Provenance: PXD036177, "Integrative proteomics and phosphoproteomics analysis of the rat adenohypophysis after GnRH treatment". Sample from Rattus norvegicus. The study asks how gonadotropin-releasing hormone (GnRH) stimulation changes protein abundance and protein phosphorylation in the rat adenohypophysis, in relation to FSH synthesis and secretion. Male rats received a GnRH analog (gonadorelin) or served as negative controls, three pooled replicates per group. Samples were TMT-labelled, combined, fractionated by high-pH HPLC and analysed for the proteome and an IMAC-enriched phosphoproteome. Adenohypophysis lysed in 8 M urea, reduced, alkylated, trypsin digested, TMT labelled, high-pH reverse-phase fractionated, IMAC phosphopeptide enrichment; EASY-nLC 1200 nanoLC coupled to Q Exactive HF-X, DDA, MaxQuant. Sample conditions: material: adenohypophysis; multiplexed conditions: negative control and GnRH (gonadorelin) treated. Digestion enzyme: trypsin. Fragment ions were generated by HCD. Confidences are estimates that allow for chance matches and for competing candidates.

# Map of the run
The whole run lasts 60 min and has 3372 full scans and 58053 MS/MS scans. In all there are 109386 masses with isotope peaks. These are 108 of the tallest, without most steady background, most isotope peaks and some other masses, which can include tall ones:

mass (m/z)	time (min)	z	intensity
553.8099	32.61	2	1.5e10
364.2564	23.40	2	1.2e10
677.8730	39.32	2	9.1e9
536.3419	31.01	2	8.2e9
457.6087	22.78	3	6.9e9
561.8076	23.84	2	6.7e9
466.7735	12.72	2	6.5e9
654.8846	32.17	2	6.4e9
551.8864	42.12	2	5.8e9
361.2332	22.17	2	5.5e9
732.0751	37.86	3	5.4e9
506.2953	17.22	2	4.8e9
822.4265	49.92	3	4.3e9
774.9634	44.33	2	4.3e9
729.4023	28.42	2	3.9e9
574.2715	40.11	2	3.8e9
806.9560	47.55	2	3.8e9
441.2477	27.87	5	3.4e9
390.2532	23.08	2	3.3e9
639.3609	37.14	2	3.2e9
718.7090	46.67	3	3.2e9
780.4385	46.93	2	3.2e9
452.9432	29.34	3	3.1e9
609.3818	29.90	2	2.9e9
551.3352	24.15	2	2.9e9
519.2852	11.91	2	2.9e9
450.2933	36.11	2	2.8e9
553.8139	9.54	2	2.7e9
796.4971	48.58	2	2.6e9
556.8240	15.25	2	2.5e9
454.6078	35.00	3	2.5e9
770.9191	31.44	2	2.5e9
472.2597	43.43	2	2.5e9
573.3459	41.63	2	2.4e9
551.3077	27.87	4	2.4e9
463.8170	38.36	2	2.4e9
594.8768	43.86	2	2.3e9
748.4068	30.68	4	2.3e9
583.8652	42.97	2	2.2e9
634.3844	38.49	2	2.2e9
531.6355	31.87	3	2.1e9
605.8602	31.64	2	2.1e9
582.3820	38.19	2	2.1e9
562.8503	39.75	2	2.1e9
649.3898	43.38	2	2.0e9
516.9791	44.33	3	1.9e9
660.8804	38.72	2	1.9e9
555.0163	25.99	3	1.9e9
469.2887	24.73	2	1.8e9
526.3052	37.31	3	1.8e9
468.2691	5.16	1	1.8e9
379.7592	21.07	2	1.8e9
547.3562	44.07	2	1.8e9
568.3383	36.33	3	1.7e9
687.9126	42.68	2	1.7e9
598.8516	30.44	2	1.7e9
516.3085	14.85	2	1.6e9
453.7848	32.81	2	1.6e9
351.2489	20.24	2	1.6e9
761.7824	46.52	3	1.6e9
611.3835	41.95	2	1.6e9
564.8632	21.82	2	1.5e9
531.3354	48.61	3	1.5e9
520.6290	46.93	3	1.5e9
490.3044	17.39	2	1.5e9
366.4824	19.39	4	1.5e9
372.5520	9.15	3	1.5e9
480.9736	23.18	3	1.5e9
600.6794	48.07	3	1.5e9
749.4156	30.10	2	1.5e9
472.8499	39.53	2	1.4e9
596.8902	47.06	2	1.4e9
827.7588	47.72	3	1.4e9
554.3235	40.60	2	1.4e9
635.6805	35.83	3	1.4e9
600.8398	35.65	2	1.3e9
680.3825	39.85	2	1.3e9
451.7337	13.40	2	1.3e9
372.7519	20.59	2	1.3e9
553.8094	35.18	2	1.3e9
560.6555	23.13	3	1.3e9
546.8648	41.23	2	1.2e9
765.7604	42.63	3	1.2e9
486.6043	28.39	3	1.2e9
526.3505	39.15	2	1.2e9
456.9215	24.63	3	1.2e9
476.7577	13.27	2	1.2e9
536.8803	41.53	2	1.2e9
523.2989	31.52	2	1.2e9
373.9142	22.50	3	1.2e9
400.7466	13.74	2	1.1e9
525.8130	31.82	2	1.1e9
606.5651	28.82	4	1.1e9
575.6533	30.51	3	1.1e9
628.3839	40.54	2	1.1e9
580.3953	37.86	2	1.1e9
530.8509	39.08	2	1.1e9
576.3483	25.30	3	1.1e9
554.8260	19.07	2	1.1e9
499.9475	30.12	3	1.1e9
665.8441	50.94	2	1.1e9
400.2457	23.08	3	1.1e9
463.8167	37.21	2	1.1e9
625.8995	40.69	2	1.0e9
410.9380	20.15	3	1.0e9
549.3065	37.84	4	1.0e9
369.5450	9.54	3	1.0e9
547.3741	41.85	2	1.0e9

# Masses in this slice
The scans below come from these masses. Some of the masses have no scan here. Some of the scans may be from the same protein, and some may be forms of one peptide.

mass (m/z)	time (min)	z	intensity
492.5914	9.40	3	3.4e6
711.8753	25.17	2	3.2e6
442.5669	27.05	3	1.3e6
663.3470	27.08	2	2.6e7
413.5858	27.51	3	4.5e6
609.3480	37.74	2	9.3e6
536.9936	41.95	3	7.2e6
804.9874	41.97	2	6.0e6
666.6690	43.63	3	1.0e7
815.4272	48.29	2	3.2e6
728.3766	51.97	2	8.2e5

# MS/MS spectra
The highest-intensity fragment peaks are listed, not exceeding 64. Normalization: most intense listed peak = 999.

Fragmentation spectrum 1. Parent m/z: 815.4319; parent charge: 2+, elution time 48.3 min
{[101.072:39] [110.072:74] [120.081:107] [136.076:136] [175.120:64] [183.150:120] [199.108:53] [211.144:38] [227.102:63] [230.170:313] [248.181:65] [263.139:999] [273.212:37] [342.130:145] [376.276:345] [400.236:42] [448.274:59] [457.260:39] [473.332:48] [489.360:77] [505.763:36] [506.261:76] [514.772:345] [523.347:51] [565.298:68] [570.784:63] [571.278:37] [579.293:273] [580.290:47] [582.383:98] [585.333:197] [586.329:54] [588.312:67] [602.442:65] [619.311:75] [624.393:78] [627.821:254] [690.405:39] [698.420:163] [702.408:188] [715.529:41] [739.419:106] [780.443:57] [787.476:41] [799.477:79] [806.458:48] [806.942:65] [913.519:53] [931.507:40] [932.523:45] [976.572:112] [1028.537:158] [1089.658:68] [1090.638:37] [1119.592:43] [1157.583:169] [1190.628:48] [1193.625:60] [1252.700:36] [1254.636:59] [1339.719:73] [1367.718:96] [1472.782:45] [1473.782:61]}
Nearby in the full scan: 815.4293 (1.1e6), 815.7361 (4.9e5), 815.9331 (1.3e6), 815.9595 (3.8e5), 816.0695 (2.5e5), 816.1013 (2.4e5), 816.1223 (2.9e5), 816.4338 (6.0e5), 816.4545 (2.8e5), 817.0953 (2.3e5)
Best match: [TMT6plex]-AFHITNDEPIPF
Confidence: 99%
Protein: Sterol-4-alpha-carboxylate 3-dehydrogenase, decarboxylating (Nsdhl, Q5PPL3)
Labelled peaks:
{[101.072:39](none) [110.072:74](H immonium) [120.081:107](F immonium) [136.076:136](none) [175.120:64](none) [183.150:120](int(PI-CO)) [199.108:53](int(EP-CO)) [211.144:38](int(PI)) [227.102:63](int(EP)) [230.170:313](intact tag) [248.181:65](none) [263.139:999](y2) [273.212:37](a1) [342.130:145](int(DEP)) [376.276:345](none) [400.236:42](none) [448.274:59](b2) [457.260:39](b6++) [473.332:48](none) [489.360:77](none) [505.763:36](b7-H2O++) [506.261:76](b7-NH3++) [514.772:345](b7++) [523.347:51](none) [565.298:68](none) [570.784:63](b8-NH3++) [571.278:37](none) [579.293:273](b8++) [580.290:47](none) [582.383:98](none) [585.333:197](b3) [586.329:54](none) [588.312:67](none) [602.442:65](none) [619.311:75](b9-NH3++) [624.393:78](none) [627.821:254](b9++) [690.405:39](none) [698.420:163](b4) [702.408:188](none) [715.529:41](none) [739.419:106](none) [780.443:57](none) [787.476:41](none) [799.477:79](none) [806.458:48](none) [806.942:65](none) [913.519:53](b6) [931.507:40](none) [932.523:45](none) [976.572:112](none) [1028.537:158](b7) [1089.658:68](none) [1090.638:37](none) [1119.592:43](none) [1157.583:169](b8) [1190.628:48](none) [1193.625:60](none) [1252.700:36](none) [1254.636:59](b9) [1339.719:73](a10) [1367.718:96](b10) [1472.782:45](none) [1473.782:61](none)}

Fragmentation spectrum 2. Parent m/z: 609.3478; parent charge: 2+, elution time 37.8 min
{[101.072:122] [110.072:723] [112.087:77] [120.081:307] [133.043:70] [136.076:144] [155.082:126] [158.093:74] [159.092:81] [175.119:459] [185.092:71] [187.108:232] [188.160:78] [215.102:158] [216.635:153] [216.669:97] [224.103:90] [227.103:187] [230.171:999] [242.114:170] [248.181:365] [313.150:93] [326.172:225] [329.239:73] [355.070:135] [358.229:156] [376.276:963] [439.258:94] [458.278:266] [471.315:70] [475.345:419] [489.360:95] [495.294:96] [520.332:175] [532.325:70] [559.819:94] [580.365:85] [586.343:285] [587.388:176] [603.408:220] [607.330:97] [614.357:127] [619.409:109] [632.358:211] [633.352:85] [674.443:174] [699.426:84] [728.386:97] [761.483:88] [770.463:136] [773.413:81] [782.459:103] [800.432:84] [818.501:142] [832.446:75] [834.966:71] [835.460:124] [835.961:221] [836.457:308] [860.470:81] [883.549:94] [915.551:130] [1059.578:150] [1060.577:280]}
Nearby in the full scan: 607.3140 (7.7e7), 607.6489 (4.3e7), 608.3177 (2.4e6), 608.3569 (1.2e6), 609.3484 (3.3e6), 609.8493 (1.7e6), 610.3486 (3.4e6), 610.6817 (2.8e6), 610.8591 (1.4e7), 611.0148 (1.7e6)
Best match: [TMT6plex]-QLDLALC[Carbamidomethyl]R
Confidence: 90%
Protein: Solute carrier family 25 member 3 (Tmpo, A0A8I6AFR4)
Labelled peaks:
{[101.072:122](Q immonium) [110.072:723](none) [112.087:77](R-NH3 immonium) [120.081:307](none) [133.043:70](C(cam) immonium) [136.076:144](none) [155.082:126](none) [158.093:74](y1-NH3) [159.092:81](none) [175.119:459](y1) [185.092:71](none) [187.108:232](none) [188.160:78](none) [215.102:158](none) [216.635:153](none) [216.669:97](none) [224.103:90](none) [227.103:187](none) [230.171:999](intact tag) [242.114:170](none) [248.181:365](none) [313.150:93](none) [326.172:225](none) [329.239:73](none) [355.070:135](none) [358.229:156](b1) [376.276:963](none) [439.258:94](none) [458.278:266](none) [471.315:70](b2) [475.345:419](none) [489.360:95](none) [495.294:96](none) [520.332:175](none) [532.325:70](none) [559.819:94](none) [580.365:85](none) [586.343:285](b3) [587.388:176](none) [603.408:220](none) [607.330:97](none) [614.357:127](none) [619.409:109](none) [632.358:211](y5) [633.352:85](none) [674.443:174](none) [699.426:84](b4) [728.386:97](none) [761.483:88](none) [770.463:136](b5) [773.413:81](none) [782.459:103](none) [800.432:84](none) [818.501:142](none) [832.446:75](none) [834.966:71](none) [835.460:124](none) [835.961:221](none) [836.457:308](none) [860.470:81](y7) [883.549:94](b6) [915.551:130](none) [1059.578:150](none) [1060.577:280](none)}

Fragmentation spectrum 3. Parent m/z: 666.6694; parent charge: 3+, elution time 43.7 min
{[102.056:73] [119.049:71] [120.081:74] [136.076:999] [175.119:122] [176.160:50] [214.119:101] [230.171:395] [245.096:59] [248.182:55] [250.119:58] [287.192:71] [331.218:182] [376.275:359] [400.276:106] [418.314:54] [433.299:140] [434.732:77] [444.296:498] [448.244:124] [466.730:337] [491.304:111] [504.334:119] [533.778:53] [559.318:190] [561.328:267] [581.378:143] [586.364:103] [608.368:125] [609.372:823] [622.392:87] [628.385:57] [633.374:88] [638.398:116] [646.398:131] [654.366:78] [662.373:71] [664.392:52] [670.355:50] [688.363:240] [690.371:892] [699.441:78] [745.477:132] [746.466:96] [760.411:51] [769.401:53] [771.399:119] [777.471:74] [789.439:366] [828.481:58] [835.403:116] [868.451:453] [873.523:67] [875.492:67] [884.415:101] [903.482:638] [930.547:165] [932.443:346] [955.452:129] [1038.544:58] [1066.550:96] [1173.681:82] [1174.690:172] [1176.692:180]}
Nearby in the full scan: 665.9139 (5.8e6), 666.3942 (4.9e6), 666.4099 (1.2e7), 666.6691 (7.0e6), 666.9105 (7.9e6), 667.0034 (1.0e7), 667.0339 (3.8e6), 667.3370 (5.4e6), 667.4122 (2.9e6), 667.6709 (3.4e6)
Best match: none found

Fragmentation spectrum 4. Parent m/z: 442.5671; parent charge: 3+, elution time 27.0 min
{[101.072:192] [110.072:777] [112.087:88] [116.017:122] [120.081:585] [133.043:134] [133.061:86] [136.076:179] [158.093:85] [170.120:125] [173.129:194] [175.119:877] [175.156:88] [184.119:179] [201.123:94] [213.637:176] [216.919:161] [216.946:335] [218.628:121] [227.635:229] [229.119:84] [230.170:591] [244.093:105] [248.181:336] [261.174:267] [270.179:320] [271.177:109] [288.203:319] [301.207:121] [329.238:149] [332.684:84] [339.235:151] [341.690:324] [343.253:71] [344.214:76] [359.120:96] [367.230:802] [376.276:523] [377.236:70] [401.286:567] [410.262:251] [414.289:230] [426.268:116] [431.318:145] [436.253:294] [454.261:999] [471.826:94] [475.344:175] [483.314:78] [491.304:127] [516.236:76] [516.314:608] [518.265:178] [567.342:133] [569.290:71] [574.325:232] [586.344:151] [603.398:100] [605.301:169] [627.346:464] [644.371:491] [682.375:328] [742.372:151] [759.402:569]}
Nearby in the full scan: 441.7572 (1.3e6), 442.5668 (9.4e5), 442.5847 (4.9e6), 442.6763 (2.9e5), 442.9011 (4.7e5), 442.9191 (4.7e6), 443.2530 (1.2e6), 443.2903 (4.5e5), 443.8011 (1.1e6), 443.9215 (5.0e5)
Best match: [TMT6plex]-ALC[Carbamidomethyl]FSSQQR
Confidence: 99%
Protein: Islet cell autoantigen 1 (Ica1, Q63054)
Labelled peaks:
{[101.072:192](Q immonium) [110.072:777](none) [112.087:88](R-NH3 immonium) [116.017:122](none) [120.081:585](F immonium) [133.043:134](C(cam) immonium) [133.061:86](none) [136.076:179](none) [158.093:85](y1-NH3) [170.120:125](none) [173.129:194](none) [175.119:877](y1) [175.156:88](none) [184.119:179](none) [201.123:94](none) [213.637:176](none) [216.919:161](none) [216.946:335](none) [218.628:121](none) [227.635:229](none) [229.119:84](none) [230.170:591](intact tag) [244.093:105](none) [248.181:336](none) [261.174:267](none) [270.179:320](none) [271.177:109](none) [288.203:319](none) [301.207:121](b1) [329.238:149](none) [332.684:84](none) [339.235:151](none) [341.690:324](none) [343.253:71](none) [344.214:76](none) [359.120:96](none) [367.230:802](none) [376.276:523](none) [377.236:70](none) [401.286:567](none) [410.262:251](none) [414.289:230](b2) [426.268:116](none) [431.318:145](none) [436.253:294](none) [454.261:999](none) [471.826:94](none) [475.344:175](none) [483.314:78](none) [491.304:127](none) [516.236:76](none) [516.314:608](none) [518.265:178](y4) [567.342:133](none) [569.290:71](none) [574.325:232](b3) [586.344:151](none) [603.398:100](none) [605.301:169](y5) [627.346:464](none) [644.371:491](none) [682.375:328](none) [742.372:151](none) [759.402:569](none)}
Likely co-fragmented peptide: [TMT6plex]-HSLDQDLLR (3+), giving 288.20 = y2, 401.29 = y3, 454.26 = b2, 516.31 = y4, 567.34 = b3, 644.37 = y5, 682.38 = b4, 759.40 = y6

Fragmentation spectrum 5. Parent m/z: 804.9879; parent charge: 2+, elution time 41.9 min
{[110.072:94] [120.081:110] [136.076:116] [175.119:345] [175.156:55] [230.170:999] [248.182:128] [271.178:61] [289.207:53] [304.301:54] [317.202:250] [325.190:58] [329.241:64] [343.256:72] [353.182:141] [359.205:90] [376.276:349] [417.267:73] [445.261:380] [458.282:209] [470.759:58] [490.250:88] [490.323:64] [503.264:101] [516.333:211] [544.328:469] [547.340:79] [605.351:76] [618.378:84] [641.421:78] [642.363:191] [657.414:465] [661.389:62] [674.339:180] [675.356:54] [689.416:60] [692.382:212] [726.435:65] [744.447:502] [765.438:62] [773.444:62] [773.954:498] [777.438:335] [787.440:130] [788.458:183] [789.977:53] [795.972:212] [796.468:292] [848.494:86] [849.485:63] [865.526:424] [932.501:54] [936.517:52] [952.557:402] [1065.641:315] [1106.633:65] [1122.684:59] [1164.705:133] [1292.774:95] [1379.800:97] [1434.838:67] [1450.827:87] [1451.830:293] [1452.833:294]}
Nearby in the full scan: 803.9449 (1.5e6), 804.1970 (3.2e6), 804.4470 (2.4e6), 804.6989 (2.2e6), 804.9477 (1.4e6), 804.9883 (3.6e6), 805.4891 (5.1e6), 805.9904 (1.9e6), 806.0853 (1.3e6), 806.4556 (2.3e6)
Best match: [TMT6plex]-SQVISPPLAQAIR
Confidence: 99%
Protein: Solute carrier family 25 member 3 (Tmpo, A0A8I6AFR4)
Labelled peaks:
{[110.072:94](none) [120.081:110](none) [136.076:116](none) [175.119:345](y1) [175.156:55](none) [230.170:999](intact tag) [248.182:128](none) [271.178:61](y2-NH3) [289.207:53](a1) [304.301:54](none) [317.202:250](b1) [325.190:58](none) [329.241:64](none) [343.256:72](none) [353.182:141](none) [359.205:90](none) [376.276:349](none) [417.267:73](a2) [445.261:380](b2) [458.282:209](none) [470.759:58](none) [490.250:88](none) [490.323:64](none) [503.264:101](none) [516.333:211](a3) [544.328:469](b3) [547.340:79](none) [605.351:76](none) [618.378:84](none) [641.421:78](none) [642.363:191](none) [657.414:465](b4) [661.389:62](none) [674.339:180](none) [675.356:54](none) [689.416:60](none) [692.382:212](none) [726.435:65](b5-H2O) [744.447:502](b5) [765.438:62](none) [773.444:62](none) [773.954:498](none) [777.438:335](none) [787.440:130](none) [788.458:183](none) [789.977:53](none) [795.972:212](none) [796.468:292](parent-NH3++) [848.494:86](y8-NH3) [849.485:63](none) [865.526:424](y8) [932.501:54](none) [936.517:52](none) [952.557:402](y9) [1065.641:315](y10) [1106.633:65](none) [1122.684:59](b9) [1164.705:133](y11) [1292.774:95](y12) [1379.800:97](none) [1434.838:67](none) [1450.827:87](none) [1451.830:293](none) [1452.833:294](none)}

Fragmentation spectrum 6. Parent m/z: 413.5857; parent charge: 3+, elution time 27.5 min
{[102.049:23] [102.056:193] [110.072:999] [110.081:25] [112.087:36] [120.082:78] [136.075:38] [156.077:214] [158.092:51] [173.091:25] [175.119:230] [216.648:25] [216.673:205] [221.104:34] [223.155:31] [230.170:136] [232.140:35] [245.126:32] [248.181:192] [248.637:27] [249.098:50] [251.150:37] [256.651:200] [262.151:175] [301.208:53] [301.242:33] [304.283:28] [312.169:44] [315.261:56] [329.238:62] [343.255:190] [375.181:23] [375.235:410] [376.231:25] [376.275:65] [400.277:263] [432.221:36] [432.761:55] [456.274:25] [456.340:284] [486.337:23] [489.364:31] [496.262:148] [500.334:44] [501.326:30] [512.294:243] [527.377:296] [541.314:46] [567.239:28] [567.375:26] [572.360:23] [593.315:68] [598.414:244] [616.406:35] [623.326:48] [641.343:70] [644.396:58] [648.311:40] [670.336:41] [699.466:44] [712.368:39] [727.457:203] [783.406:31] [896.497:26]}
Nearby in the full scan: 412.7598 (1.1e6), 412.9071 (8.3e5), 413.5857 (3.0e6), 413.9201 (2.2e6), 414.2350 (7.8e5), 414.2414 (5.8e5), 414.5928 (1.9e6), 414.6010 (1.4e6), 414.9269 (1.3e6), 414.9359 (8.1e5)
Best match: [TMT6plex]-ILAAEHLSR
Confidence: 99%
Protein: Sterol-4-alpha-carboxylate 3-dehydrogenase, decarboxylating (Nsdhl, Q5PPL3)
Labelled peaks:
{[102.049:23](none) [102.056:193](E immonium) [110.072:999](H immonium) [110.081:25](none) [112.087:36](R-NH3 immonium) [120.082:78](none) [136.075:38](none) [156.077:214](none) [158.092:51](y1-NH3) [173.091:25](none) [175.119:230](y1) [216.648:25](none) [216.673:205](none) [221.104:34](none) [223.155:31](int(HL-CO)) [230.170:136](intact tag) [232.140:35](none) [245.126:32](y2-NH3) [248.181:192](none) [248.637:27](none) [249.098:50](none) [251.150:37](int(HL)) [256.651:200](y4++) [262.151:175](y2) [301.208:53](none) [301.242:33](none) [304.283:28](none) [312.169:44](y5-H2O++) [315.261:56](a1) [329.238:62](none) [343.255:190](b1) [375.181:23](none) [375.235:410](y3) [376.231:25](none) [376.275:65](none) [400.277:263](none) [432.221:36](none) [432.761:55](b6++) [456.274:25](none) [456.340:284](b2) [486.337:23](none) [489.364:31](none) [496.262:148](none) [500.334:44](none) [501.326:30](none) [512.294:243](y4) [527.377:296](b3) [541.314:46](none) [567.239:28](none) [567.375:26](none) [572.360:23](none) [593.315:68](none) [598.414:244](b4) [616.406:35](none) [623.326:48](y5-H2O) [641.343:70](y5) [644.396:58](none) [648.311:40](none) [670.336:41](none) [699.466:44](a5) [712.368:39](y6) [727.457:203](b5) [783.406:31](y7) [896.497:26](y8)}

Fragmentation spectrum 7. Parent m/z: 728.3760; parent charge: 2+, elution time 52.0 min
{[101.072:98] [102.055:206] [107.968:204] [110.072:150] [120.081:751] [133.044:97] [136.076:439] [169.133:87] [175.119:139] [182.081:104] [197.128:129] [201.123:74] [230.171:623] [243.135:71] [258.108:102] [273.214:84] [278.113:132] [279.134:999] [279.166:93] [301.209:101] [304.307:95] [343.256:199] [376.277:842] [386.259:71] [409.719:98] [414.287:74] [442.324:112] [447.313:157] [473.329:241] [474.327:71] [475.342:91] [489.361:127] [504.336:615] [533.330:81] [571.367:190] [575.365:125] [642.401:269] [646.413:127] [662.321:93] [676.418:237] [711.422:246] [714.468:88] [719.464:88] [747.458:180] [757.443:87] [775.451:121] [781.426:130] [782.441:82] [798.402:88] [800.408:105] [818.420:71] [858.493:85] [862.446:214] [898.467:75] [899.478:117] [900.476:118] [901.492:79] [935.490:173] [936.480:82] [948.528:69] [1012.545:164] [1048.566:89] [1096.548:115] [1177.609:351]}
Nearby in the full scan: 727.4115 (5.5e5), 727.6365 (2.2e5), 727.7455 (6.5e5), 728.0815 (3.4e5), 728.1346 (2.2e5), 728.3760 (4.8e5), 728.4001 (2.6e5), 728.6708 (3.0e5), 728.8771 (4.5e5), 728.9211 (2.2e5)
Best match: [TMT6plex]-GVFLEC[Carbamidomethyl]LEPY
Confidence: 99%
Protein: VPS8 subunit of CORVET complex (Vps8, A0A8I5XWN5)
Labelled peaks:
{[101.072:98](none) [102.055:206](E immonium) [107.968:204](none) [110.072:150](none) [120.081:751](F immonium) [133.044:97](C(cam) immonium) [136.076:439](Y immonium) [169.133:87](none) [175.119:139](none) [182.081:104](y1) [197.128:129](none) [201.123:74](none) [230.171:623](intact tag) [243.135:71](none) [258.108:102](none) [273.214:84](none) [278.113:132](none) [279.134:999](y2) [279.166:93](none) [301.209:101](none) [304.307:95](none) [343.256:199](none) [376.277:842](none) [386.259:71](b2) [409.719:98](none) [414.287:74](none) [442.324:112](none) [447.313:157](none) [473.329:241](none) [474.327:71](none) [475.342:91](none) [489.361:127](none) [504.336:615](none) [533.330:81](b3) [571.367:190](none) [575.365:125](none) [642.401:269](none) [646.413:127](b4) [662.321:93](none) [676.418:237](none) [711.422:246](none) [714.468:88](none) [719.464:88](none) [747.458:180](a5) [757.443:87](b5-H2O) [775.451:121](b5) [781.426:130](none) [782.441:82](none) [798.402:88](none) [800.408:105](none) [818.420:71](none) [858.493:85](none) [862.446:214](none) [898.467:75](none) [899.478:117](none) [900.476:118](none) [901.492:79](none) [935.490:173](b6) [936.480:82](none) [948.528:69](none) [1012.545:164](none) [1048.566:89](b7) [1096.548:115](none) [1177.609:351](b8)}

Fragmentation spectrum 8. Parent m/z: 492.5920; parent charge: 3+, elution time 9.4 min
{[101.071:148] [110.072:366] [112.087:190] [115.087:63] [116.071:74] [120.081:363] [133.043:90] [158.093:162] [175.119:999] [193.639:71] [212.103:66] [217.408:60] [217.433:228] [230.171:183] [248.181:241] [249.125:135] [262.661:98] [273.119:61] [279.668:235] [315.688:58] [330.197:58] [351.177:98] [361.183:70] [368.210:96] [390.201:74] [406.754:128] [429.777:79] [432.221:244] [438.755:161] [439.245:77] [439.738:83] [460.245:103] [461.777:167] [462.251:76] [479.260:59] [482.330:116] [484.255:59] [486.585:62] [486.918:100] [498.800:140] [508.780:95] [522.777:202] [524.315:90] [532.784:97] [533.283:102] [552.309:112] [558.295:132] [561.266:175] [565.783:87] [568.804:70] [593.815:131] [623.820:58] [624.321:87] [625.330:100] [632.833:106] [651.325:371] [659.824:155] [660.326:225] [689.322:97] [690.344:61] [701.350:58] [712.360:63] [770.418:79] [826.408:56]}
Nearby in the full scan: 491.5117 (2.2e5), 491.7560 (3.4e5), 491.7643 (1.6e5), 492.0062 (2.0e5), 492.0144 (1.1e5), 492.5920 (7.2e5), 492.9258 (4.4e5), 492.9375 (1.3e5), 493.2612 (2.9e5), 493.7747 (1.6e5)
Best match: [TMT6plex]-RLC[Carbamidomethyl]QQEAADR
Confidence: 99%
Protein: Hook microtubule-tethering protein 2 (Hook2, A0ABK0LU36)
Labelled peaks:
{[101.071:148](Q immonium) [110.072:366](none) [112.087:190](R-NH3 immonium) [115.087:63](none) [116.071:74](none) [120.081:363](none) [133.043:90](C(cam) immonium) [158.093:162](y1-NH3) [175.119:999](y1) [193.639:71](b1++) [212.103:66](none) [217.408:60](none) [217.433:228](none) [230.171:183](intact tag) [248.181:241](none) [249.125:135](none) [262.661:98](none) [273.119:61](y2-NH3) [279.668:235](none) [315.688:58](none) [330.197:58](b3++) [351.177:98](none) [361.183:70](y3) [368.210:96](none) [390.201:74](none) [406.754:128](none) [429.777:79](none) [432.221:244](y4) [438.755:161](none) [439.245:77](none) [439.738:83](none) [460.245:103](none) [461.777:167](none) [462.251:76](none) [479.260:59](none) [482.330:116](b2-NH3) [484.255:59](none) [486.585:62](parent-H2O+++) [486.918:100](parent-NH3+++) [498.800:140](none) [508.780:95](none) [522.777:202](b6++) [524.315:90](none) [532.784:97](none) [533.283:102](none) [552.309:112](none) [558.295:132](b7++) [561.266:175](y5) [565.783:87](none) [568.804:70](none) [593.815:131](b8++) [623.820:58](none) [624.321:87](none) [625.330:100](none) [632.833:106](none) [651.325:371](b9++) [659.824:155](none) [660.326:225](none) [689.322:97](y6) [690.344:61](none) [701.350:58](none) [712.360:63](none) [770.418:79](b4-NH3) [826.408:56](none)}

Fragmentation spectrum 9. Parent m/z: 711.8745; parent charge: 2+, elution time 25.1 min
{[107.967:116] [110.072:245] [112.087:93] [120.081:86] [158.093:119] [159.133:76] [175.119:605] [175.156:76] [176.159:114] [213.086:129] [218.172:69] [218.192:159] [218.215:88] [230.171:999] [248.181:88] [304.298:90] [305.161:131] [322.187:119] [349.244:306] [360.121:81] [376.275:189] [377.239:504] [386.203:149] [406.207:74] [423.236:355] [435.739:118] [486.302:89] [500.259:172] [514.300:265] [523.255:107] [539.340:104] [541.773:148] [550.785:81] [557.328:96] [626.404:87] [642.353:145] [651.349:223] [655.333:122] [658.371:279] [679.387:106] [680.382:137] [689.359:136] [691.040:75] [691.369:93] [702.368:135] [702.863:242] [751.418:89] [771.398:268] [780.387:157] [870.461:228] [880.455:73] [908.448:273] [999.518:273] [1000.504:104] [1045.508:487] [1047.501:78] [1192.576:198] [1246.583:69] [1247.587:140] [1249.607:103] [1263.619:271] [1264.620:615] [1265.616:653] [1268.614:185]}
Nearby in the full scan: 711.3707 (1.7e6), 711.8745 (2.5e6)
Best match: [TMT6plex]-FHQEVETFR selected as M+1
Confidence: 99%
Protein: Islet cell autoantigen 1 (Ica1, Q63054)
Labelled peaks:
{[107.967:116](none) [110.072:245](H immonium) [112.087:93](R-NH3 immonium) [120.081:86](F immonium) [158.093:119](y1-NH3) [159.133:76](none) [175.119:605](y1) [175.156:76](none) [176.159:114](none) [213.086:129](none) [218.172:69](none) [218.192:159](none) [218.215:88](none) [230.171:999](intact tag) [248.181:88](none) [304.298:90](none) [305.161:131](y2-NH3) [322.187:119](y2) [349.244:306](a1) [360.121:81](none) [376.275:189](none) [377.239:504](b1) [386.203:149](b4++) [406.207:74](y3-NH3) [423.236:355](y3) [435.739:118](b5++) [486.302:89](a2) [500.259:172](b6++) [514.300:265](b2) [523.255:107](y8++) [539.340:104](none) [541.773:148](b7-H2O++) [550.785:81](b7++) [557.328:96](none) [626.404:87](none) [642.353:145](b3) [651.349:223](y5) [655.333:122](none) [658.371:279](none) [679.387:106](none) [680.382:137](none) [689.359:136](none) [691.040:75](none) [691.369:93](none) [702.368:135](parent-H2O++) [702.863:242](parent-NH3++) [751.418:89](none) [771.398:268](b4) [780.387:157](y6) [870.461:228](b5) [880.455:73](none) [908.448:273](y7) [999.518:273](b6) [1000.504:104](none) [1045.508:487](y8) [1047.501:78](none) [1192.576:198](none) [1246.583:69](none) [1247.587:140](none) [1249.607:103](none) [1263.619:271](none) [1264.620:615](none) [1265.616:653](none) [1268.614:185](none)}

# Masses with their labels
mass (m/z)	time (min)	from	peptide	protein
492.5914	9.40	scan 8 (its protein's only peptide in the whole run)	[TMT6plex]-RLC[Carbamidomethyl]QQEAADR	Hook2 (rests on one peptide)
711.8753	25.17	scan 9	[TMT6plex]-FHQEVETFR selected as M+1	Ica1
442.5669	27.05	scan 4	[TMT6plex]-ALC[Carbamidomethyl]FSSQQR	Ica1
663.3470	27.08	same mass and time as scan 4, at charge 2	[TMT6plex]-ALC[Carbamidomethyl]FSSQQR	Ica1
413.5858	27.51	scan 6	[TMT6plex]-ILAAEHLSR	Nsdhl
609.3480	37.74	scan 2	[TMT6plex]-QLDLALC[Carbamidomethyl]R	Tmpo
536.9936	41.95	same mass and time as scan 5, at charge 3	[TMT6plex]-SQVISPPLAQAIR	Tmpo
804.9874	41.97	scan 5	[TMT6plex]-SQVISPPLAQAIR	Tmpo
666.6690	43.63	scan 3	unknown	-
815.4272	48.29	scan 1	[TMT6plex]-AFHITNDEPIPF	Nsdhl
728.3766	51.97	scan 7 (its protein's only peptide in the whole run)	[TMT6plex]-GVFLEC[Carbamidomethyl]LEPY	Vps8 (rests on one peptide)

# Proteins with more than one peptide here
- Scans 1 and 6: 2 peptides of Sterol-4-alpha-carboxylate 3-dehydrogenase, decarboxylating (Nsdhl, Q5PPL3). These scans cover residues 237-245 and 253-264 of its 362 residues.
- Scans 2 and 5: 2 peptides of Solute carrier family 25 member 3 (Tmpo, A0A8I6AFR4). These scans cover residues 364-376 and 562-569 of its 692 residues.
- Scans 4 and 9: 2 peptides of Islet cell autoantigen 1 (Ica1, Q63054). These scans cover residues 118-126 and 136-144 of its 480 residues.